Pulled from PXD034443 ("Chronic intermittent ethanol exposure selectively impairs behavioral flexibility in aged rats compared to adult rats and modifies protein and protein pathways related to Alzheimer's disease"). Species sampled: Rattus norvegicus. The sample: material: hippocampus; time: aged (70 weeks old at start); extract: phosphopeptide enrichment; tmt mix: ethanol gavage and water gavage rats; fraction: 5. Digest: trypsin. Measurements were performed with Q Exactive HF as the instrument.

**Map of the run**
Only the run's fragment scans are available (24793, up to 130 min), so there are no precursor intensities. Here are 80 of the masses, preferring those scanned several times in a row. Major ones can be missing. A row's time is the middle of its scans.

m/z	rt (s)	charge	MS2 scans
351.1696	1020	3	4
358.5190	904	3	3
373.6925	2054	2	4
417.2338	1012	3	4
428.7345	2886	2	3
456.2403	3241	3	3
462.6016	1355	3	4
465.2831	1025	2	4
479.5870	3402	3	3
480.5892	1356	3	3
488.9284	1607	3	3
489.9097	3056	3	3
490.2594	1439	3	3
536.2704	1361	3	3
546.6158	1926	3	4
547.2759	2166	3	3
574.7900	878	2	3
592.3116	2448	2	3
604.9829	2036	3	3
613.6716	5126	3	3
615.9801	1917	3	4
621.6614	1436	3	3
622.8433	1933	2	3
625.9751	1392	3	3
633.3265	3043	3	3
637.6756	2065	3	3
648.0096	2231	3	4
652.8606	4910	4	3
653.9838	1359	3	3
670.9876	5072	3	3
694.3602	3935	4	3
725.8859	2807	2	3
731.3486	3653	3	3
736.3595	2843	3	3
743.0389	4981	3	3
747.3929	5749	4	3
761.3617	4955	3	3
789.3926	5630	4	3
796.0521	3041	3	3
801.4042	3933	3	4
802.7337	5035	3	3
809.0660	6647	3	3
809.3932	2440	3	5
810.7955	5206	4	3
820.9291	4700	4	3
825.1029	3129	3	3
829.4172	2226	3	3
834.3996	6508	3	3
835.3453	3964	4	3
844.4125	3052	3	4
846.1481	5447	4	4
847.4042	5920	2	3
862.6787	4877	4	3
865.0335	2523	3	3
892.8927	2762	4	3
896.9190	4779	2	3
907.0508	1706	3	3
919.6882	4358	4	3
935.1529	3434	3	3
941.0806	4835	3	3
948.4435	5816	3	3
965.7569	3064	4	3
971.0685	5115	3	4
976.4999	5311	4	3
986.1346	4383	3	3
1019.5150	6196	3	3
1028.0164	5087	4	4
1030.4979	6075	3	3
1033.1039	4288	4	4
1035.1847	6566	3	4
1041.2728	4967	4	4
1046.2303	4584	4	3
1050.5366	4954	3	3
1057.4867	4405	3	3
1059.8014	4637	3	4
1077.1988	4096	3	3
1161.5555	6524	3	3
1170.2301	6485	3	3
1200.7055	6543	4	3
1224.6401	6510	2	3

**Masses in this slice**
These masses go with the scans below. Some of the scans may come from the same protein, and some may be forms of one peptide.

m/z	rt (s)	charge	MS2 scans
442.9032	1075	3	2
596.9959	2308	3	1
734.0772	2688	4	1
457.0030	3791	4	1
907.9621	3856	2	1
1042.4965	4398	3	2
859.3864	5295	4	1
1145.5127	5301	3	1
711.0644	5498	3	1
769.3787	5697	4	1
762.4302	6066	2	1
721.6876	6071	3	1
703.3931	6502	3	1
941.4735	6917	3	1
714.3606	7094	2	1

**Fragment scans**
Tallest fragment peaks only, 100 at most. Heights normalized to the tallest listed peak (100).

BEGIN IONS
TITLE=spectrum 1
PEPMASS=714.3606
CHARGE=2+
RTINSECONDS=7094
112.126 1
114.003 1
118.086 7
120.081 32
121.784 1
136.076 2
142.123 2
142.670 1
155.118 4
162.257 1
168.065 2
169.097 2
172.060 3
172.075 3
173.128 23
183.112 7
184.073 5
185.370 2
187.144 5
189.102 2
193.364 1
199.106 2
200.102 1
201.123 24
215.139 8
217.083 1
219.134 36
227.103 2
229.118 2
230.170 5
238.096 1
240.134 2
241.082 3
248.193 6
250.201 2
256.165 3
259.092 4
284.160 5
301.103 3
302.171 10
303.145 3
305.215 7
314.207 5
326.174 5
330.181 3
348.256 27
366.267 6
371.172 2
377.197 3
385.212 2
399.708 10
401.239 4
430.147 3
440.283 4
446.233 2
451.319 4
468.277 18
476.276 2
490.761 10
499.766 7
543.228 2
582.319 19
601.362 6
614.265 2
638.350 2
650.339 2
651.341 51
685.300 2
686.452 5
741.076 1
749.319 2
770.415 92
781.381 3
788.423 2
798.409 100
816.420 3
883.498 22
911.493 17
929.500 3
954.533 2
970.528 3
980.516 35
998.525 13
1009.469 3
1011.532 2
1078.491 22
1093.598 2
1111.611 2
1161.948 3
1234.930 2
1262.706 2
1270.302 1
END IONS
Fragment matches: 118.086 -> y1 +V; 219.134 -> y2 +T; 468.277 -> b1 +[+304.2071]-Y; 582.319 -> b2 +N; 749.319 -> b3 +S[+79.9663]; 1009.469 -> b5 +FI; 201.123 -> y2-H2O; 314.207 -> y3-H2O; 401.239 -> y4-H2O; 651.341 -> b3-H3PO4; 798.409 -> b4-H3PO4; 911.493 -> b5-H3PO4; 998.525 -> b6-H3PO4; 1078.491 -> b6-H2O; 1111.611 -> b7-H3PO4; 440.283 -> a1; 187.144 -> internal-LT-CO; 215.139 -> internal-LT; 284.160 -> internal-SLT-H2O; 302.171 -> internal-SLT; 120.081 -> immonium F; 136.076 -> immonium Y; 305.215 -> whole tag
What it could be:
1) [+304.2071]-YNS[+79.9663]FISLTV 0.99
Protein: cAMP-dependent protein kinase type I-beta regulatory subunit (Prkar1b, P81377)

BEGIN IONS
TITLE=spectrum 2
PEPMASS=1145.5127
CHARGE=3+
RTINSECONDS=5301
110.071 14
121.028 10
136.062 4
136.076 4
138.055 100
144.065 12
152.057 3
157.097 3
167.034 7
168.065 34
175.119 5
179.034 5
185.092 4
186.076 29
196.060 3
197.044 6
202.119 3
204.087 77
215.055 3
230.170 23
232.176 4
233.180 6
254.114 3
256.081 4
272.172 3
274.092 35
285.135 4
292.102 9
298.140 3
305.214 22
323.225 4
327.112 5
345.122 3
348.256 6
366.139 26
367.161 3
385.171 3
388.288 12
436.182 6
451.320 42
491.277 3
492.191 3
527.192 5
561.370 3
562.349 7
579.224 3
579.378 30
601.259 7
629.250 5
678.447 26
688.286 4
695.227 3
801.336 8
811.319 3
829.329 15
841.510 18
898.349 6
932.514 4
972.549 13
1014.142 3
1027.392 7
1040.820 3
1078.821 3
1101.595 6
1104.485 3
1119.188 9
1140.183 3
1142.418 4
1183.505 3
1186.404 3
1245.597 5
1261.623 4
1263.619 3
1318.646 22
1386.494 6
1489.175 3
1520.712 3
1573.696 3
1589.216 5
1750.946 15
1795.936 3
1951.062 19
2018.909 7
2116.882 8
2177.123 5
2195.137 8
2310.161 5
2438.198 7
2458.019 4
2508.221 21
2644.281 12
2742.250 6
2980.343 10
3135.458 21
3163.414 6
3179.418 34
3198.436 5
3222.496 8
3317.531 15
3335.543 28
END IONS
Fragment matches: 451.320 -> y1 +K[+304.2071]; 579.378 -> y2 +Q; 678.447 -> y3 +V; 841.510 -> y4 +Y; 972.549 -> y5 +M; 1101.595 -> y6 +E; 1261.623 -> y7 +C[+57.0215]; 1318.646 -> y8 +G; 1750.946 -> y9 +K[+304.2071]; 932.514 -> y10++ +L; 1951.062 -> y11 +S; 2195.137 -> y13 +ED; 2310.161 -> y14 +D; 1078.821 -> y21+++; 298.140 -> b3 +[+42.0106]-ASP; 385.171 -> b4 +S; 829.329 -> b7 +C[+57.0215]FH; 2116.882 -> b15; 561.370 -> y2-H2O; 562.349 -> y2-NH3; 2177.123 -> y13-H2O; 2508.221 -> y16-H3PO4; 367.161 -> b4-H2O; 527.192 -> b5-H2O; 811.319 -> b7-H2O; 898.349 -> b8-H3PO4; 1027.392 -> b9-H3PO4; 1142.418 -> b10-H3PO4; 1386.494 -> b12-H3PO4; 2018.909 -> b15-H3PO4; 801.336 -> a7; 327.112 -> internal-PSC[+57.0215]-H2O; 345.122 -> internal-PSC[+57.0215]; 492.191 -> internal-PSC[+57.0215]F; 629.250 -> internal-PSC[+57.0215]FH; 110.071 -> immonium H; 136.076 -> immonium Y; 305.214 -> whole tag
What it could be:
1) [+42.0106]-ASPSC[+57.0215]FHS[+79.9663]EDEDSLK[+304.2071]GC[+57.0215]EMYVQK[+304.2071] 0.95
Protein: cAMP-dependent protein kinase type I-beta regulatory subunit (Prkar1b, P81377)

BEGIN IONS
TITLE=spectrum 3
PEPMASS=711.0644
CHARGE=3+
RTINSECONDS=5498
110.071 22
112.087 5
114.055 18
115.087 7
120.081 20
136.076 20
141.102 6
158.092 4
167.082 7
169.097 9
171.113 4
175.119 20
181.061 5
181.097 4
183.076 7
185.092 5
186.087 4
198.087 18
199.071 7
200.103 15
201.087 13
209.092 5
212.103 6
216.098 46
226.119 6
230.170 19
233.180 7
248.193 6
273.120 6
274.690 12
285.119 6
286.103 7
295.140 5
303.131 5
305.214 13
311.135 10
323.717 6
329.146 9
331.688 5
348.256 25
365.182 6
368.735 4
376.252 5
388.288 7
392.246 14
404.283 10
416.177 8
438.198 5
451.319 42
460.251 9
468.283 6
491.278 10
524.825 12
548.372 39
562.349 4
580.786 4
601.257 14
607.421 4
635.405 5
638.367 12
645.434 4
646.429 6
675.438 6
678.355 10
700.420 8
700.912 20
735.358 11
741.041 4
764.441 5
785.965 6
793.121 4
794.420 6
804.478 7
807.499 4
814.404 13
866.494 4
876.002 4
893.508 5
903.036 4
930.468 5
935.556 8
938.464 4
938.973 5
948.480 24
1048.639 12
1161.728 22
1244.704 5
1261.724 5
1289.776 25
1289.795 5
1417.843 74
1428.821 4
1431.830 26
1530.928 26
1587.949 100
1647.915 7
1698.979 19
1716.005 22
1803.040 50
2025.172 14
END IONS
Fragment matches: 175.119 -> y1 +R; 607.421 -> y2 +K[+304.2071]; 368.735 -> y3++ +E; 807.499 -> y4 +A; 935.556 -> y5 +Q; 468.283 -> y5++; 1048.639 -> y6 +L; 524.825 -> y6++; 1161.728 -> y7 +L; 1289.795 -> y8 +Q; 1417.843 -> y9 +Q; 1530.928 -> y10 +I; 1587.949 -> y11 +G; 1716.005 -> y12 +Q; 1803.040 -> y13 +S; 114.055 -> b1 +[+42.0106]-A; 201.087 -> b2 +S; 329.146 -> b3 +Q; 416.177 -> b4 +S; 601.257 -> b6 +QG; 158.092 -> y1-NH3; 700.420 -> y9-H2O++; 700.912 -> y9-NH3++; 785.965 -> y11-NH3++; 1698.979 -> y12-NH3; 893.508 -> y13-NH3++; 183.076 -> b2-H2O; 311.135 -> b3-H2O; 171.113 -> internal-GI; 186.087 -> internal-QG; 198.087 -> internal-SQ-H2O; 200.103 -> internal-QA; 216.098 -> internal-SQ; 273.120 -> internal-SQG; 285.119 -> internal-SQS-H2O; 303.131 -> internal-SQS; 562.349 -> internal-EK[+304.2071]; 112.087 -> immonium R-NH3; 305.214 -> whole tag
What it could be:
1) [+42.0106]-ASQSQGIQQLLQAEK[+304.2071]R 0.99
Protein: V-type proton ATPase subunit G (Atp6v1g2, F7EMR7)

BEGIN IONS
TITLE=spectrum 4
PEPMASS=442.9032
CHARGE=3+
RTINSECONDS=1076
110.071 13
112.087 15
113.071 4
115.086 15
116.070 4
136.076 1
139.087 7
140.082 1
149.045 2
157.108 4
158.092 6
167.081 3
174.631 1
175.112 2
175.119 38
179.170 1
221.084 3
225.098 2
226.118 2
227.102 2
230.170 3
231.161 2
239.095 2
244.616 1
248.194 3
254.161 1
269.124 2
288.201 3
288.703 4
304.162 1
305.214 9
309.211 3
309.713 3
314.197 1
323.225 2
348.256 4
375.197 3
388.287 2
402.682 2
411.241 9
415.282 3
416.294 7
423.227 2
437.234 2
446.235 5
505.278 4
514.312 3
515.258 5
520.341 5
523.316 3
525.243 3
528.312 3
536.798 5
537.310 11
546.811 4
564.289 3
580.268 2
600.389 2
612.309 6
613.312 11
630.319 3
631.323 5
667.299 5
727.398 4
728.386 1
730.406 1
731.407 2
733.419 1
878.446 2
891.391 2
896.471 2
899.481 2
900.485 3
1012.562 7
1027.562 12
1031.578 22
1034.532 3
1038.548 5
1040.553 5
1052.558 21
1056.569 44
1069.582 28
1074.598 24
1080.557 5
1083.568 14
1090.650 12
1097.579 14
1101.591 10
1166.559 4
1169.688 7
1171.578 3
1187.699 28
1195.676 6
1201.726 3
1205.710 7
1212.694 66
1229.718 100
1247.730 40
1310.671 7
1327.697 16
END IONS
Fragment matches: 175.119 -> y1 +R; 304.162 -> y2 +E; 375.197 -> y3 +A; 446.235 -> y4 +A; 231.161 -> b1++ +[+304.2071]-R; 309.211 -> b2++ +R; 157.108 -> y1-H2O; 158.092 -> y1-NH3; 515.258 -> y5-H3PO4; 612.309 -> y6-H3PO4; 600.389 -> b2-NH3; 112.087 -> immonium R-NH3; 305.214 -> whole tag
What it could be:
1) [+304.2071]-RRPS[+79.9663]AAER 0.90
Protein: calcium/calmodulin-dependent protein kinase (Camk2b, G3V9G3)

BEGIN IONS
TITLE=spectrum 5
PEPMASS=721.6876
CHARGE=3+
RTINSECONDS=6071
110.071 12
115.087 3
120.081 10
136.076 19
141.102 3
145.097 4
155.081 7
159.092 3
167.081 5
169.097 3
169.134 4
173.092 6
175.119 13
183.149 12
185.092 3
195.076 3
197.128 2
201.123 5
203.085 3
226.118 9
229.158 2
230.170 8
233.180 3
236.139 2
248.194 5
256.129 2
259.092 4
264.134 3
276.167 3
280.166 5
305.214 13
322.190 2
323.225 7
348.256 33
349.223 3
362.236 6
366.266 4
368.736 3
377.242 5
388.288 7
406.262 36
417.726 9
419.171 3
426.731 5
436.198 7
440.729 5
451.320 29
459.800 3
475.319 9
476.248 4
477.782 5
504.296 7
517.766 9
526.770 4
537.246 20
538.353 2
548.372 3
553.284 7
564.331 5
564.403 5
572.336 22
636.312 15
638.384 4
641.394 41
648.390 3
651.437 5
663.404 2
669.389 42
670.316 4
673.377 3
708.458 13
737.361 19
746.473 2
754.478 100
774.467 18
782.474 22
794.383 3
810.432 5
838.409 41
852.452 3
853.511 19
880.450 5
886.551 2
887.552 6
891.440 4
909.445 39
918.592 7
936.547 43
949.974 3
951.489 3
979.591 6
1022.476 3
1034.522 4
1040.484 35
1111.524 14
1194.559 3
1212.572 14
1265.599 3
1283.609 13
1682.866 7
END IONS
Fragment matches: 175.119 -> y1 +R; 276.167 -> y2 +T; 436.198 -> y3 +C[+57.0215]; 537.246 -> y4 +T; 636.312 -> y5 +V; 737.361 -> y6 +T; 838.409 -> y7 +T; 909.445 -> y8 +A; 1040.484 -> y9 +M; 1111.524 -> y10 +A; 1212.572 -> y11 +T; 1283.609 -> y12 +A; 406.262 -> b1 +[+304.2071]-T; 670.316 -> b3 +PS[+79.9663]; 880.450 -> b5 +PI; 951.489 -> b6 +A; 419.171 -> y3-NH3; 891.440 -> y8-H2O; 1022.476 -> y9-H2O; 1194.559 -> y11-H2O; 1265.599 -> y12-H2O; 572.336 -> b3-H3PO4; 669.389 -> b4-H3PO4; 782.474 -> b5-H3PO4; 853.511 -> b6-H3PO4; 1034.522 -> b7-H2O; 475.319 -> a2; 852.452 -> a5; 145.097 -> internal-AT-CO; 155.081 -> internal-AT-H2O; 173.092 -> internal-AT; 201.123 -> internal-TV; 203.085 -> internal-AM; 305.214 -> whole tag
What it could be:
1) [+304.2071]-TPS[+79.9663]PIATAMATTVTC[+57.0215]TR 0.99
Protein: calcium/calmodulin-dependent protein kinase (Camk2b, G3V9G3)

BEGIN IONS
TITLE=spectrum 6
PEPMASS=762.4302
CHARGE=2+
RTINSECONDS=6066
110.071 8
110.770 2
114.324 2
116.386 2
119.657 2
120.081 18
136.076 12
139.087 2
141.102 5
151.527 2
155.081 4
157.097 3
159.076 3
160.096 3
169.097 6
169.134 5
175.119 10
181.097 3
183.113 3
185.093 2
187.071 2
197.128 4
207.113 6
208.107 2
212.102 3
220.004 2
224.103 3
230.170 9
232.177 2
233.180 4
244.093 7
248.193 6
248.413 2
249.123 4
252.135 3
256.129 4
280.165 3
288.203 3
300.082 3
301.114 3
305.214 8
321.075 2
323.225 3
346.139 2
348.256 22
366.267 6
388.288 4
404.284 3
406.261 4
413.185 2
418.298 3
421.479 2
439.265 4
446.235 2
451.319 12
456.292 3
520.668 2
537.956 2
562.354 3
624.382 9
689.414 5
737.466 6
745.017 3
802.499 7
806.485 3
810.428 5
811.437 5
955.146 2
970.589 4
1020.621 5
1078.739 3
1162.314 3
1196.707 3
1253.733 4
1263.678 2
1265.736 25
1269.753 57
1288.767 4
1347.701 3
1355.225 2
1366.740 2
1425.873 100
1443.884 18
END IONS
Fragment matches: 175.119 -> y1 +R; 288.203 -> y2 +I; 456.292 -> y4 +PA; 624.382 -> y6 +PA; 737.466 -> y7 +L; 406.261 -> b1 +[+304.2071]-T; 439.265 -> y4-NH3; 806.485 -> y8-H3PO4; 1020.621 -> y10-H3PO4; 689.414 -> b4-H3PO4; 802.499 -> b5-H3PO4; 970.589 -> b7-H3PO4; 305.214 -> whole tag
What it could be:
1) [+304.2071]-TTLS[+79.9663]LPAPAIR 0.85
2) [+304.2071]-TT[+79.9663]LSLPAPAIR 0.05
Protein: Phospholipid phosphatase 3 (Plpp3, P97544)

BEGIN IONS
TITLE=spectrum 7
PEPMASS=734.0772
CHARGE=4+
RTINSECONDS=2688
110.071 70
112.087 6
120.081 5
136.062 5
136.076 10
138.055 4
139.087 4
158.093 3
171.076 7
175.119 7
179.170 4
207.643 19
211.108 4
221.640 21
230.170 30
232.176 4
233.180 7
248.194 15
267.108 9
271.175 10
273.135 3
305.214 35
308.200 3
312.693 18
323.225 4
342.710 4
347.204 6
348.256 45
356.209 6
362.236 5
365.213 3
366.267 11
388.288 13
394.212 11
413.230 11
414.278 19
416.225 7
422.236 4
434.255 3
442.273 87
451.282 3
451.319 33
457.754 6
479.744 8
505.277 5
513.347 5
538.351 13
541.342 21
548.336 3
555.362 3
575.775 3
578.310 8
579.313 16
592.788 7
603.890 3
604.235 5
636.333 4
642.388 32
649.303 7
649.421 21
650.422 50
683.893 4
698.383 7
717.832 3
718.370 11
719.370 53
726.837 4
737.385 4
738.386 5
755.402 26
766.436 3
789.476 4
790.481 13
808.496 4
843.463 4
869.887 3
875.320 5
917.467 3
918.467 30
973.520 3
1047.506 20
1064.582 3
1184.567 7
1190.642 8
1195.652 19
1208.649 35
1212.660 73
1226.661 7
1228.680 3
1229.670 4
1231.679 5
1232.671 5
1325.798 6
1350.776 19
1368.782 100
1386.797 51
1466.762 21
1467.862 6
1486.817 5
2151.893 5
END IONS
Fragment matches: 451.319 -> y1 +K[+304.2071]; 538.351 -> y2 +S; 698.383 -> y3 +C[+57.0215]; 755.402 -> y4 +G; 918.467 -> y5 +Y; 1047.506 -> y6 +E; 1184.567 -> y7 +H; 592.788 -> y7++; 717.832 -> y9++ +SY; 442.273 -> b1 +[+304.2071]-H; 221.640 -> b1++; 541.342 -> b2 +V; 271.175 -> b2++; 642.388 -> b3 +T; 365.213 -> b4++ +S; 843.463 -> b5 +N; 422.236 -> b5++; 457.754 -> b6++ +A; 737.385 -> y4-H2O; 312.693 -> b3-H2O++; 356.209 -> b4-H2O++; 413.230 -> b5-H2O++; 414.278 -> a1; 513.347 -> a2; 110.071 -> immonium H; 136.076 -> immonium Y; 305.214 -> whole tag
What it could be:
1) [+304.2071]-HVTSNAS[+79.9663]DSESSYHEYGC[+57.0215]SK[+304.2071] 0.45
2) [+304.2071]-HVTSNASDS[+79.9663]ESSYHEYGC[+57.0215]SK[+304.2071] 0.25
3) [+304.2071]-HVTSNASDSES[+79.9663]SYHEYGC[+57.0215]SK[+304.2071] 0.15
Protein: Disks large homolog 1 (Dlg1, Q62696)

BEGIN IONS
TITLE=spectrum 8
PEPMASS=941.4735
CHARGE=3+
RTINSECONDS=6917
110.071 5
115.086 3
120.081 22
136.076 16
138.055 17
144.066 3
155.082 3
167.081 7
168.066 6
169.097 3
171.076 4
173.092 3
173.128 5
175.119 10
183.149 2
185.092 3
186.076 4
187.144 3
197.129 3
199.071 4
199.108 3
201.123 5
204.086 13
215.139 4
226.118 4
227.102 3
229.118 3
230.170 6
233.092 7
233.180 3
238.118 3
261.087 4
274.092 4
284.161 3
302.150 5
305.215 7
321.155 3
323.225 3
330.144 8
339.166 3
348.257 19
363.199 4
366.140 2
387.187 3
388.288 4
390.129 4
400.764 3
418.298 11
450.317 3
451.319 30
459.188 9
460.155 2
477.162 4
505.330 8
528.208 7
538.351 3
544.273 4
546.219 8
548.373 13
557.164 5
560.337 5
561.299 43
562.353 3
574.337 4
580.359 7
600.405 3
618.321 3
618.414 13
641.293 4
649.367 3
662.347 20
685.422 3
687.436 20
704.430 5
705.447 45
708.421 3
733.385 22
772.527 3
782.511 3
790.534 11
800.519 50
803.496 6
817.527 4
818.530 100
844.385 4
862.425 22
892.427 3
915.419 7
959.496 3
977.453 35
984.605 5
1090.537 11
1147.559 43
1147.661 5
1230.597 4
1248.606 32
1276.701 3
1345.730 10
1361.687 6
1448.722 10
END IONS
Fragment matches: 175.119 -> y1 +R; 363.199 -> y3 +ST; 561.299 -> y5 +PT; 662.347 -> y6 +T; 733.385 -> y7 +A; 862.425 -> y8 +E; 977.453 -> y9 +D; 1090.537 -> y10 +L; 1147.559 -> y11 +G; 1248.606 -> y12 +T; 1361.687 -> y13 +L; 1448.722 -> y14 +S; 418.298 -> b1 +[+304.2071]-L; 505.330 -> b2 +S; 618.414 -> b3 +I; 705.447 -> b4 +S; 818.530 -> b5 +L; 544.273 -> y5-NH3; 1230.597 -> y12-H2O; 600.405 -> b3-H2O; 687.436 -> b4-H2O; 800.519 -> b5-H2O; 984.605 -> b7-H3PO4; 1147.661 -> b8-H3PO4; 1276.701 -> b9-H3PO4; 790.534 -> a5; 155.082 -> internal-AT-H2O; 173.092 -> internal-AT; 173.128 -> internal-SI-CO; 187.144 -> internal-LT-CO; 197.129 -> internal-LT-H2O; 199.108 -> internal-TP; 201.123 -> internal-SI; 215.139 -> internal-LT; 229.118 -> internal-LD; 387.187 -> internal-TGLD; 557.164 -> internal-PS[+79.9663]YE; 136.076 -> immonium Y; 305.215 -> whole tag
What it could be:
1) [+304.2071]-LSISLPS[+79.9663]YESLTGLDEATPTSTR 0.99
Protein: Similar to BC003277 protein (Predicted), isoform CRA_a (Tmem51, A6ITY1)

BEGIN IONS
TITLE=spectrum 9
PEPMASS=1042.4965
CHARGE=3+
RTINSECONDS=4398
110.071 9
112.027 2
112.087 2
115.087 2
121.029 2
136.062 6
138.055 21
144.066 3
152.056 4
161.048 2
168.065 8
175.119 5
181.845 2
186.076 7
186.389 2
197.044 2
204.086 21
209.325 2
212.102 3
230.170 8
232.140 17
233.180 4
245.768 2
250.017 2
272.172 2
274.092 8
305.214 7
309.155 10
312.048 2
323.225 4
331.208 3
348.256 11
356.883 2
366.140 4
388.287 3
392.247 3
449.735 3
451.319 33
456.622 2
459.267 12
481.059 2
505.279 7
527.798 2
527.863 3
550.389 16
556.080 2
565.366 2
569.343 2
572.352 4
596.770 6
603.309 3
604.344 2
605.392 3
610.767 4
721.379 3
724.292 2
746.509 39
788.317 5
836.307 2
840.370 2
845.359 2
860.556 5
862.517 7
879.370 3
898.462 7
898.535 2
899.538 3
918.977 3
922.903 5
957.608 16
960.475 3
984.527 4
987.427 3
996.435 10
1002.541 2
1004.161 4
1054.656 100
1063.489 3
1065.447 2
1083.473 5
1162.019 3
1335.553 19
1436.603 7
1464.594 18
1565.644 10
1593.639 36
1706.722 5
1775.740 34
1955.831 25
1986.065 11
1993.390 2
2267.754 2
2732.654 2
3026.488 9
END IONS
Fragment matches: 451.319 -> y1 +K[+304.2071]; 550.389 -> y2 +V; 746.509 -> y4 +PV; 860.556 -> y5 +N; 957.608 -> y6 +P; 1054.656 -> y7 +P; 392.247 -> b1 +[+304.2071]-S; 721.379 -> b4 +NSQ; 996.435 -> b6 +C[+57.0215]D; 1083.473 -> b7 +S; 610.767 -> b8++ +H; 1335.553 -> b9 +D; 1464.594 -> b10 +E; 1593.639 -> b11 +E; 1706.722 -> b12 +I; 724.292 -> b10-NH3++; 788.317 -> b11-H2O++; 845.359 -> b12-NH3++; 1775.740 -> b13-H3PO4; 987.427 -> b15-H3PO4++; 1436.603 -> a10; 1565.644 -> a11; 212.102 -> internal-PN; 309.155 -> internal-PPN; 505.279 -> internal-PPNPV; 604.344 -> internal-PPNPVV; 110.071 -> immonium H; 305.214 -> whole tag
What it could be:
1) [+304.2071]-SNSQC[+57.0215]DSHDEEIS[+79.9663]PTPPNPVVK[+304.2071] 0.75
2) [+304.2071]-SNSQC[+57.0215]DSHDEEISPT[+79.9663]PPNPVVK[+304.2071] 0.25
Protein: cAMP-dependent protein kinase type I-beta regulatory subunit (Prkar1b, P81377)

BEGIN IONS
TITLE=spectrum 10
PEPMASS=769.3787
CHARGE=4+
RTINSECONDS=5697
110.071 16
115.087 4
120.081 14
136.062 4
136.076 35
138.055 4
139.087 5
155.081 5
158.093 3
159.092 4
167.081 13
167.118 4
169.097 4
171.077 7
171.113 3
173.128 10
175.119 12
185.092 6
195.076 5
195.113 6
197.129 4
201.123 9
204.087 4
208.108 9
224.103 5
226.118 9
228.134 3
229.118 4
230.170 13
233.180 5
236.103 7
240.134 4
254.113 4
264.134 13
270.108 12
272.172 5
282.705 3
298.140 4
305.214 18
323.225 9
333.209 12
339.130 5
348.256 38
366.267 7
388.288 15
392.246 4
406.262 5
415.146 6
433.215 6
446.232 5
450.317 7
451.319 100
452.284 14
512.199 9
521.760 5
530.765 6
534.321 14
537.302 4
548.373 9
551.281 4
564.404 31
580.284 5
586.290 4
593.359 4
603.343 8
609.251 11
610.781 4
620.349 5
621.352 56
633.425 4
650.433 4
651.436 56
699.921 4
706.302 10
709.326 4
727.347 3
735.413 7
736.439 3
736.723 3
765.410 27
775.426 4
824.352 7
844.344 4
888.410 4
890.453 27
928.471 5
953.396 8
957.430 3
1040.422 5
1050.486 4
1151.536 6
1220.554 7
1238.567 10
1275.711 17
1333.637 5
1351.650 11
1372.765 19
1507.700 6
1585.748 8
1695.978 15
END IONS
Fragment matches: 451.319 -> y1 +K[+304.2071]; 564.404 -> y2 +L; 282.705 -> y2++; 651.436 -> y3 +S; 1275.711 -> y9; 1372.765 -> y10 +P; 735.413 -> y11++ +P; 406.262 -> b1 +[+304.2071]-T; 534.321 -> b2 +Q; 621.352 -> b3 +S; 775.426 -> b5 +PG; 890.453 -> b6 +D; 1050.486 -> b7 +C[+57.0215]; 1151.536 -> b8 +T; 1238.567 -> b9 +S; 1351.650 -> b10 +L; 633.425 -> y3-H2O; 603.343 -> b3-H2O; 1220.554 -> b9-H2O; 1333.637 -> b10-H2O; 1507.700 -> b12-H3PO4; 593.359 -> a3; 155.081 -> internal-PG; 167.081 -> internal-SP-H2O; 167.118 -> internal-PP-CO; 173.128 -> internal-SL-CO; 185.092 -> internal-SP; 195.113 -> internal-PP; 201.123 -> internal-SL; 229.118 -> internal-DI; 270.108 -> internal-PGD; 415.146 -> internal-PSDD; 512.199 -> internal-PPSDD; 609.251 -> internal-PPPSDD; 305.214 -> whole tag
What it could be:
1) [+304.2071]-TQSPGDC[+57.0215]TSLSS[+79.9663]PPPPSDDISLK[+304.2071] 0.75
2) [+304.2071]-TQSPGDC[+57.0215]TSLS[+79.9663]SPPPPSDDISLK[+304.2071] 0.15
3) [+304.2071]-TQSPGDC[+57.0215]TS[+79.9663]LSSPPPPSDDISLK[+304.2071] 0.05
Protein: von Willebrand factor A domain containing 5B1 (Vwa5b1, D3ZP60)

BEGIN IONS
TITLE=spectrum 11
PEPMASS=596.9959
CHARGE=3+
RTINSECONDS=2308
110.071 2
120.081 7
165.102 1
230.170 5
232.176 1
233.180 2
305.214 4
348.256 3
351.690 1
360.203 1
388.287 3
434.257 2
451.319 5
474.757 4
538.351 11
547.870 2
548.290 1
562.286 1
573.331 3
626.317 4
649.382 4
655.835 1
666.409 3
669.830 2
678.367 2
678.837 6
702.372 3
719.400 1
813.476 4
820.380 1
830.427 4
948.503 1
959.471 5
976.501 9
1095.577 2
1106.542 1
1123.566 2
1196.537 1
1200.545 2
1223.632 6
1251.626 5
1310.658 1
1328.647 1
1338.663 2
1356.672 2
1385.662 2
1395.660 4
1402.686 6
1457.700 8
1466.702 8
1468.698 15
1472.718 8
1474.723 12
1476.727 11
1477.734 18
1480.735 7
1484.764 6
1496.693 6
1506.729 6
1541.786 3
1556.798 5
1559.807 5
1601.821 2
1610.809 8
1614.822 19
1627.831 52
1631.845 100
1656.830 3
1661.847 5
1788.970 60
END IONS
Fragment matches: 451.319 -> y1 +K[+304.2071]; 538.351 -> y2 +S; 666.409 -> y3 +Q; 813.476 -> y4 +F; 678.367 -> y8++; 434.257 -> b1 +[+304.2071]-E; 719.400 -> b3 +RE; 360.203 -> b3++; 976.501 -> b5 +QE; 1123.566 -> b6 +F; 562.286 -> b6++; 1251.626 -> b7 +Q; 626.317 -> b7++; 1338.663 -> b8 +S; 669.830 -> b8++; 649.382 -> y3-NH3; 573.331 -> b2-NH3; 702.372 -> b3-NH3; 351.690 -> b3-NH3++; 830.427 -> b4-NH3; 959.471 -> b5-NH3; 1106.542 -> b6-NH3; 948.503 -> a5; 1095.577 -> a6; 1223.632 -> a7; 1310.658 -> a8; 1788.970 -> precursor; 120.081 -> immonium F; 305.214 -> whole tag
What it could be:
1) [+304.2071]-EREQEFQSK[+304.2071] 0.99
Protein: V-type proton ATPase subunit G (Atp6v1g2, F7EMR7)

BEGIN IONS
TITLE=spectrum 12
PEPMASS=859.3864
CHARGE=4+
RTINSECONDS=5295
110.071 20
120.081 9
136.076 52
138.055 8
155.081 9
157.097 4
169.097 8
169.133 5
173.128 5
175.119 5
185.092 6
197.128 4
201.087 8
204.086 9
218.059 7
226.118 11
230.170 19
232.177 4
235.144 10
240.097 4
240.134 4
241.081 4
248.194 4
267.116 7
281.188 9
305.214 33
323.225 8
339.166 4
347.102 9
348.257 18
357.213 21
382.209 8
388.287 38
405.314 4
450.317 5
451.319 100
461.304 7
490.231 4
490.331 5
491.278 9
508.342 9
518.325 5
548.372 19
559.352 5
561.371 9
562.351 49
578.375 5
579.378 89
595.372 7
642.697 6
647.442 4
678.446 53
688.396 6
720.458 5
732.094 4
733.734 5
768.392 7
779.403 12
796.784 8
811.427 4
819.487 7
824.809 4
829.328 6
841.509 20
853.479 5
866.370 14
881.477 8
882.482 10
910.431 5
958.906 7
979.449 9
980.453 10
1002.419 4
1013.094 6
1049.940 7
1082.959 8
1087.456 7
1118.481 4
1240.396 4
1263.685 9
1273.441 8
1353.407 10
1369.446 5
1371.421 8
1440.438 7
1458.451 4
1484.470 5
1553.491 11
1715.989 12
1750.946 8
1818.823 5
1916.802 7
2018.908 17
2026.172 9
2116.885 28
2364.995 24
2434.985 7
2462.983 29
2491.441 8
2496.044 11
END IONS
The same neutral mass as scan 2, at another charge and at about the same time. Shared peaks include that scan's b7, b15, y1, y2, y3, y4 and y9.
Fragment matches: 451.319 -> y1 +K[+304.2071]; 579.378 -> y2 +Q; 678.446 -> y3 +V; 841.509 -> y4 +Y; 1750.946 -> y9; 201.087 -> b2 +[+42.0106]-AS; 829.328 -> b7; 1240.396 -> b10 +S[+79.9663]ED; 1369.446 -> b11 +E; 1484.470 -> b12 +D; 2116.885 -> b15 +SLK[+304.2071]; 1087.456 -> b16++ +G; 2462.983 -> b18 +C[+57.0215]E; 561.371 -> y2-H2O; 562.351 -> y2-NH3; 733.734 -> b12-H2O++; 1553.491 -> b13-H2O; 2018.908 -> b15-H3PO4; 1049.940 -> b15-H2O++; 1118.481 -> b17-H3PO4++; 2364.995 -> b18-H3PO4; 2496.044 -> b19-H3PO4; 2434.985 -> a18; 157.097 -> internal-SP-CO; 185.092 -> internal-SP; 218.059 -> internal-GC[+57.0215]; 347.102 -> internal-GC[+57.0215]E; 490.331 -> internal-K[+304.2071]G; 779.403 -> internal-K[+304.2071]GC[+57.0215]E; 110.071 -> immonium H; 120.081 -> immonium F; 136.076 -> immonium Y; 305.214 -> whole tag
What it could be:
1) [+42.0106]-ASPSC[+57.0215]FHS[+79.9663]EDEDSLK[+304.2071]GC[+57.0215]EMYVQK[+304.2071] 0.80
2) [+42.0106]-ASPS[+79.9663]C[+57.0215]FHSEDEDSLK[+304.2071]GC[+57.0215]EMYVQK[+304.2071] 0.10
3) [+42.0106]-ASPSC[+57.0215]FHSEDEDS[+79.9663]LK[+304.2071]GC[+57.0215]EMYVQK[+304.2071] 0.05
Protein: cAMP-dependent protein kinase type I-beta regulatory subunit (Prkar1b, P81377)

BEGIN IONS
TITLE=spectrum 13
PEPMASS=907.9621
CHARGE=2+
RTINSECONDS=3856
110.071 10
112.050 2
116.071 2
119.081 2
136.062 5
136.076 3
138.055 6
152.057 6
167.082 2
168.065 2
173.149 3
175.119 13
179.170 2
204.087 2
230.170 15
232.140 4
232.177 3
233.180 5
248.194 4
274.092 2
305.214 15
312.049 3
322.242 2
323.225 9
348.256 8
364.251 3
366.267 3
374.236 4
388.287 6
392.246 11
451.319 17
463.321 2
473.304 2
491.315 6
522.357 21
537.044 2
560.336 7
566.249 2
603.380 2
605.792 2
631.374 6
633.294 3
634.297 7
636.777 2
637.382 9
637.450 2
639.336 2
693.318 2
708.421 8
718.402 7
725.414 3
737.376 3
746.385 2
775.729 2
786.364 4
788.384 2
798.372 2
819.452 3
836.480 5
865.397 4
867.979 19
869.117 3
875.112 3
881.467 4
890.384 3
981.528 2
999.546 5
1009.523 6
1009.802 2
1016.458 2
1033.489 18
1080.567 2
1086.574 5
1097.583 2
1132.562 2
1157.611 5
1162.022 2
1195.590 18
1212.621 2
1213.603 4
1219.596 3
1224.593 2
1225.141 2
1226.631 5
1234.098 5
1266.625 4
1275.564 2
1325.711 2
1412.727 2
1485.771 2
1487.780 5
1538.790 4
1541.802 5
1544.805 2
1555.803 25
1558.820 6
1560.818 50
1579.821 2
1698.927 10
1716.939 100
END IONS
Fragment matches: 451.319 -> y1 +K[+304.2071]; 522.357 -> y2 +A; 637.382 -> y3 +D; 708.421 -> y4 +A; 836.480 -> y5 +Q; 999.546 -> y6 +Y; 1086.574 -> y7 +S; 1157.611 -> y8 +A; 392.246 -> b1 +[+304.2071]-S; 491.315 -> b2 +V; 819.452 -> y5-NH3; 981.528 -> y6-H2O; 1226.631 -> y9-H3PO4; 1325.711 -> y10-H3PO4; 473.304 -> b2-H2O; 560.336 -> b3-H3PO4; 631.374 -> b4-H3PO4; 718.402 -> b5-H3PO4; 798.372 -> b5-H2O; 881.467 -> b6-H3PO4; 1009.523 -> b7-H3PO4; 1080.567 -> b8-H3PO4; 1195.590 -> b9-H3PO4; 1275.564 -> b9-H2O; 1266.625 -> b10-H3PO4; 364.251 -> a1; 463.321 -> a2; 136.076 -> immonium Y; 305.214 -> whole tag
What it could be:
1) [+304.2071]-SVS[+79.9663]ASYQADAK[+304.2071] 0.99
Protein: Delta(14)-sterol reductase LBR (Lbr, O08984)

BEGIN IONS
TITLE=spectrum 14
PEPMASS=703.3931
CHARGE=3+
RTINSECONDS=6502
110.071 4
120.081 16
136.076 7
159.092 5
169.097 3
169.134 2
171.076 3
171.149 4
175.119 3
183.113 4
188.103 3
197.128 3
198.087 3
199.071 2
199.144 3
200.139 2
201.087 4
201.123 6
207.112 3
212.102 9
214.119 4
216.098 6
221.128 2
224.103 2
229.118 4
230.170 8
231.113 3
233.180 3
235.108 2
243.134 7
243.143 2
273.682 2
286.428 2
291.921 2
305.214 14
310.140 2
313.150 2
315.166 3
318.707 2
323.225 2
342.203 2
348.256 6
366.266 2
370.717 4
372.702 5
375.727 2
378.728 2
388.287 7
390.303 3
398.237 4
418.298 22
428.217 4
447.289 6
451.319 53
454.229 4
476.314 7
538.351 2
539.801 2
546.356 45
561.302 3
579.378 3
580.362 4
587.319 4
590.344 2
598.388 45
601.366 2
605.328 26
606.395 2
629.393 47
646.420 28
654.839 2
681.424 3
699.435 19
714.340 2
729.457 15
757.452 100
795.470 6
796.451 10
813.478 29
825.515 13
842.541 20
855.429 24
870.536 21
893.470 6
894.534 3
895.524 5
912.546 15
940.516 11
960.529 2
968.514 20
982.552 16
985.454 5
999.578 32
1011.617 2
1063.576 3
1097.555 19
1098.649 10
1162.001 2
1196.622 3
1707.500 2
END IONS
Fragment matches: 451.319 -> y1 +K[+304.2071]; 598.388 -> y2 +F; 699.435 -> y3 +T; 813.478 -> y4 +N; 912.546 -> y5 +V; 1011.617 -> y6 +V; 418.298 -> b1 +[+304.2071]-I; 546.356 -> b2 +Q; 855.429 -> b4 +T[+79.9663]Q; 968.514 -> b5 +I; 1097.555 -> b6 +E; 1196.622 -> b7 +V; 681.424 -> y3-H2O; 795.470 -> y4-H2O; 796.451 -> y4-NH3; 398.237 -> y4-H2O++; 894.534 -> y5-H2O; 895.524 -> y5-NH3; 629.393 -> b3-H3PO4; 757.452 -> b4-H3PO4; 870.536 -> b5-H3PO4; 999.578 -> b6-H3PO4; 1098.649 -> b7-H3PO4; 390.303 -> a1; 940.516 -> a5; 171.149 -> internal-VV-CO; 188.103 -> internal-NT-CO; 198.087 -> internal-NT-H2O; 199.144 -> internal-VV; 201.123 -> internal-EV-CO; 214.119 -> internal-VN; 216.098 -> internal-NT; 229.118 -> internal-EV; 243.134 -> internal-IE; 315.166 -> internal-VNT; 342.203 -> internal-IEV; 120.081 -> immonium F; 305.214 -> whole tag
What it could be:
1) [+304.2071]-IQT[+79.9663]QIEVVNTFK[+304.2071] 0.99
Protein: Isoform WB of Plasma membrane calcium-transporting ATPase 2 (Atp2b2, P11506-1) (or a close relative)

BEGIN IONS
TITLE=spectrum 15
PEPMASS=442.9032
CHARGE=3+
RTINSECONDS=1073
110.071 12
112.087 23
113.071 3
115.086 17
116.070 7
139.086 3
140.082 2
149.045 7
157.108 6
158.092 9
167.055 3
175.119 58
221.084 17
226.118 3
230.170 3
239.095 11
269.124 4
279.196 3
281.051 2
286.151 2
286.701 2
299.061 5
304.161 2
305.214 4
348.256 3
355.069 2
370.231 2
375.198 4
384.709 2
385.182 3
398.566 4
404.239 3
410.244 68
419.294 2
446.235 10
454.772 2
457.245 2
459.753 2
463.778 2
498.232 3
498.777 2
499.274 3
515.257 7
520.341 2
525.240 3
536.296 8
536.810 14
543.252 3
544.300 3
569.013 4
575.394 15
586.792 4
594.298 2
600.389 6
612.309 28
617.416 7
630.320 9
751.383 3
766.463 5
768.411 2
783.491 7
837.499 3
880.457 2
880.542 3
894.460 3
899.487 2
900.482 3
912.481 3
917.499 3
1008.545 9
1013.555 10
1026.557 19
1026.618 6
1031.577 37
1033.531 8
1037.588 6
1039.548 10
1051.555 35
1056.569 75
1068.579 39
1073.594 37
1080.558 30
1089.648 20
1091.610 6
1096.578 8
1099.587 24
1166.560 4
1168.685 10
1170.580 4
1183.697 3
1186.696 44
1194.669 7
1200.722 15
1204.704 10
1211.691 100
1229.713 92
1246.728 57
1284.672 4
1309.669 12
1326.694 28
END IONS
The same precursor as scan 4 and at about the same time. Recurring here: scan 4's y1, y2, y3 and y4.
Fragment matches: 175.119 -> y1 +R; 304.161 -> y2 +E; 375.198 -> y3 +A; 446.235 -> y4 +A; 617.416 -> b2 +[+304.2071]-RR; 157.108 -> y1-H2O; 158.092 -> y1-NH3; 286.151 -> y2-H2O; 515.257 -> y5-H3PO4; 612.309 -> y6-H3PO4; 768.411 -> y7-H3PO4; 384.709 -> y7-H3PO4++; 600.389 -> b2-NH3; 783.491 -> b4-H3PO4; 410.244 -> precursor-H3PO4+++; 1326.694 -> precursor; 112.087 -> immonium R-NH3; 305.214 -> whole tag
What it could be:
1) [+304.2071]-RRPS[+79.9663]AAER 0.99
Protein: calcium/calmodulin-dependent protein kinase (Camk2b, G3V9G3)

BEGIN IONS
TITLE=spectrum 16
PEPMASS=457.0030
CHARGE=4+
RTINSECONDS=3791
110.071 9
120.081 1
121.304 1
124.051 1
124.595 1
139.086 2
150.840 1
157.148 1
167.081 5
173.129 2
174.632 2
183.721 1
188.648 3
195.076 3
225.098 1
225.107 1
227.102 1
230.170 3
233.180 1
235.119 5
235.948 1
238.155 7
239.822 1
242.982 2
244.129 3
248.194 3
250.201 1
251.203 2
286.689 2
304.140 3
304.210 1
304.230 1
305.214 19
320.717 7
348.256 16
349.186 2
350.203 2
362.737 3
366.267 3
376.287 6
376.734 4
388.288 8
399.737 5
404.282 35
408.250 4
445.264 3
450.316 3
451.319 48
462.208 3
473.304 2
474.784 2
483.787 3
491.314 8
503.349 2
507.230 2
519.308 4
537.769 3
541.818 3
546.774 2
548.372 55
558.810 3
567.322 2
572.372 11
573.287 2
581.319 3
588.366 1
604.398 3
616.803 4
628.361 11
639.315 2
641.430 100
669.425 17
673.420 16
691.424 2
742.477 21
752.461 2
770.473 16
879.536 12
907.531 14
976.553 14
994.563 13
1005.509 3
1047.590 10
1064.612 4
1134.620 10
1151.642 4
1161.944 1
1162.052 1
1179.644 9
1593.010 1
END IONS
Fragment matches: 451.319 -> y1 +K[+304.2071]; 548.372 -> y2 +P; 404.282 -> b1 +[+304.2071]-V; 491.314 -> b2 +S; 604.398 -> b3 +L; 1005.509 -> b6 +S[+79.9663]PH; 546.774 -> b7++ +S; 639.315 -> b9++ +AN; 473.304 -> b2-H2O; 673.420 -> b4-H3PO4; 770.473 -> b5-H3PO4; 907.531 -> b6-H3PO4; 994.563 -> b7-H3PO4; 537.769 -> b7-H2O++; 573.287 -> b8-H2O++; 1179.644 -> b9-H3PO4; 376.287 -> a1; 507.230 -> internal-PHSAN; 110.071 -> immonium H; 305.214 -> whole tag
What it could be:
1) [+304.2071]-VSLS[+79.9663]PHSANPK[+304.2071] 0.99
Protein: NAC alpha domain containing (Nacad, A0ABK0L8A8)

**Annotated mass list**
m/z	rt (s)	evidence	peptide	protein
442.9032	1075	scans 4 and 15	[+304.2071]-RRPS[+79.9663]AAER	Camk2b
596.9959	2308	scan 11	[+304.2071]-EREQEFQSK[+304.2071]	Atp6v1g2
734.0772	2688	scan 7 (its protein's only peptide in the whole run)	[+304.2071]-HVTSNAS[+79.9663]DSESSYHEYGC[+57.0215]SK[+304.2071] (site uncertain)	Dlg1 (rests on one peptide)
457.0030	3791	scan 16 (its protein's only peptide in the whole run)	[+304.2071]-VSLS[+79.9663]PHSANPK[+304.2071]	Nacad (rests on one peptide)
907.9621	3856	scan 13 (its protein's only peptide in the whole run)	[+304.2071]-SVS[+79.9663]ASYQADAK[+304.2071]	Lbr (rests on one peptide)
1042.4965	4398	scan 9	[+304.2071]-SNSQC[+57.0215]DSHDEEIS[+79.9663]PTPPNPVVK[+304.2071] (site uncertain)	Prkar1b
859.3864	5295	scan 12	[+42.0106]-ASPSC[+57.0215]FHS[+79.9663]EDEDSLK[+304.2071]GC[+57.0215]EMYVQK[+304.2071] (site uncertain)	Prkar1b
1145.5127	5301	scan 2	[+42.0106]-ASPSC[+57.0215]FHS[+79.9663]EDEDSLK[+304.2071]GC[+57.0215]EMYVQK[+304.2071]	Prkar1b
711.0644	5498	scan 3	[+42.0106]-ASQSQGIQQLLQAEK[+304.2071]R	Atp6v1g2
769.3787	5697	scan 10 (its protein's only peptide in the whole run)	[+304.2071]-TQSPGDC[+57.0215]TSLSS[+79.9663]PPPPSDDISLK[+304.2071] (site uncertain)	Vwa5b1 (rests on one peptide)
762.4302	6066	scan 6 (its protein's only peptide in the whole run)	[+304.2071]-TTLS[+79.9663]LPAPAIR (site uncertain)	Plpp3 (rests on one peptide)
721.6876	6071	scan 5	[+304.2071]-TPS[+79.9663]PIATAMATTVTC[+57.0215]TR	Camk2b
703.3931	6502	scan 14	[+304.2071]-IQT[+79.9663]QIEVVNTFK[+304.2071]	Atp2b2 (or a close relative)
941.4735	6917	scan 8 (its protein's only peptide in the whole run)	[+304.2071]-LSISLPS[+79.9663]YESLTGLDEATPTSTR	Tmem51 (rests on one peptide)
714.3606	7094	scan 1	[+304.2071]-YNS[+79.9663]FISLTV	Prkar1b

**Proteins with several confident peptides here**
- Scans 1, 2, 9 and 12: 3 peptides of cAMP-dependent protein kinase type I-beta regulatory subunit (Prkar1b, P81377). These scans cover residues 2-24, 71-92 and 373-381 of its 381 residues.
- Scans 3 and 11: 2 peptides of V-type proton ATPase subunit G (Atp6v1g2, F7EMR7). These scans cover residues 2-17 and 50-58 of its 118 residues.
- Scans 4, 5 and 15: 2 peptides of calcium/calmodulin-dependent protein kinase (Camk2b, G3V9G3). These scans cover residues 143-167 of its 700 residues.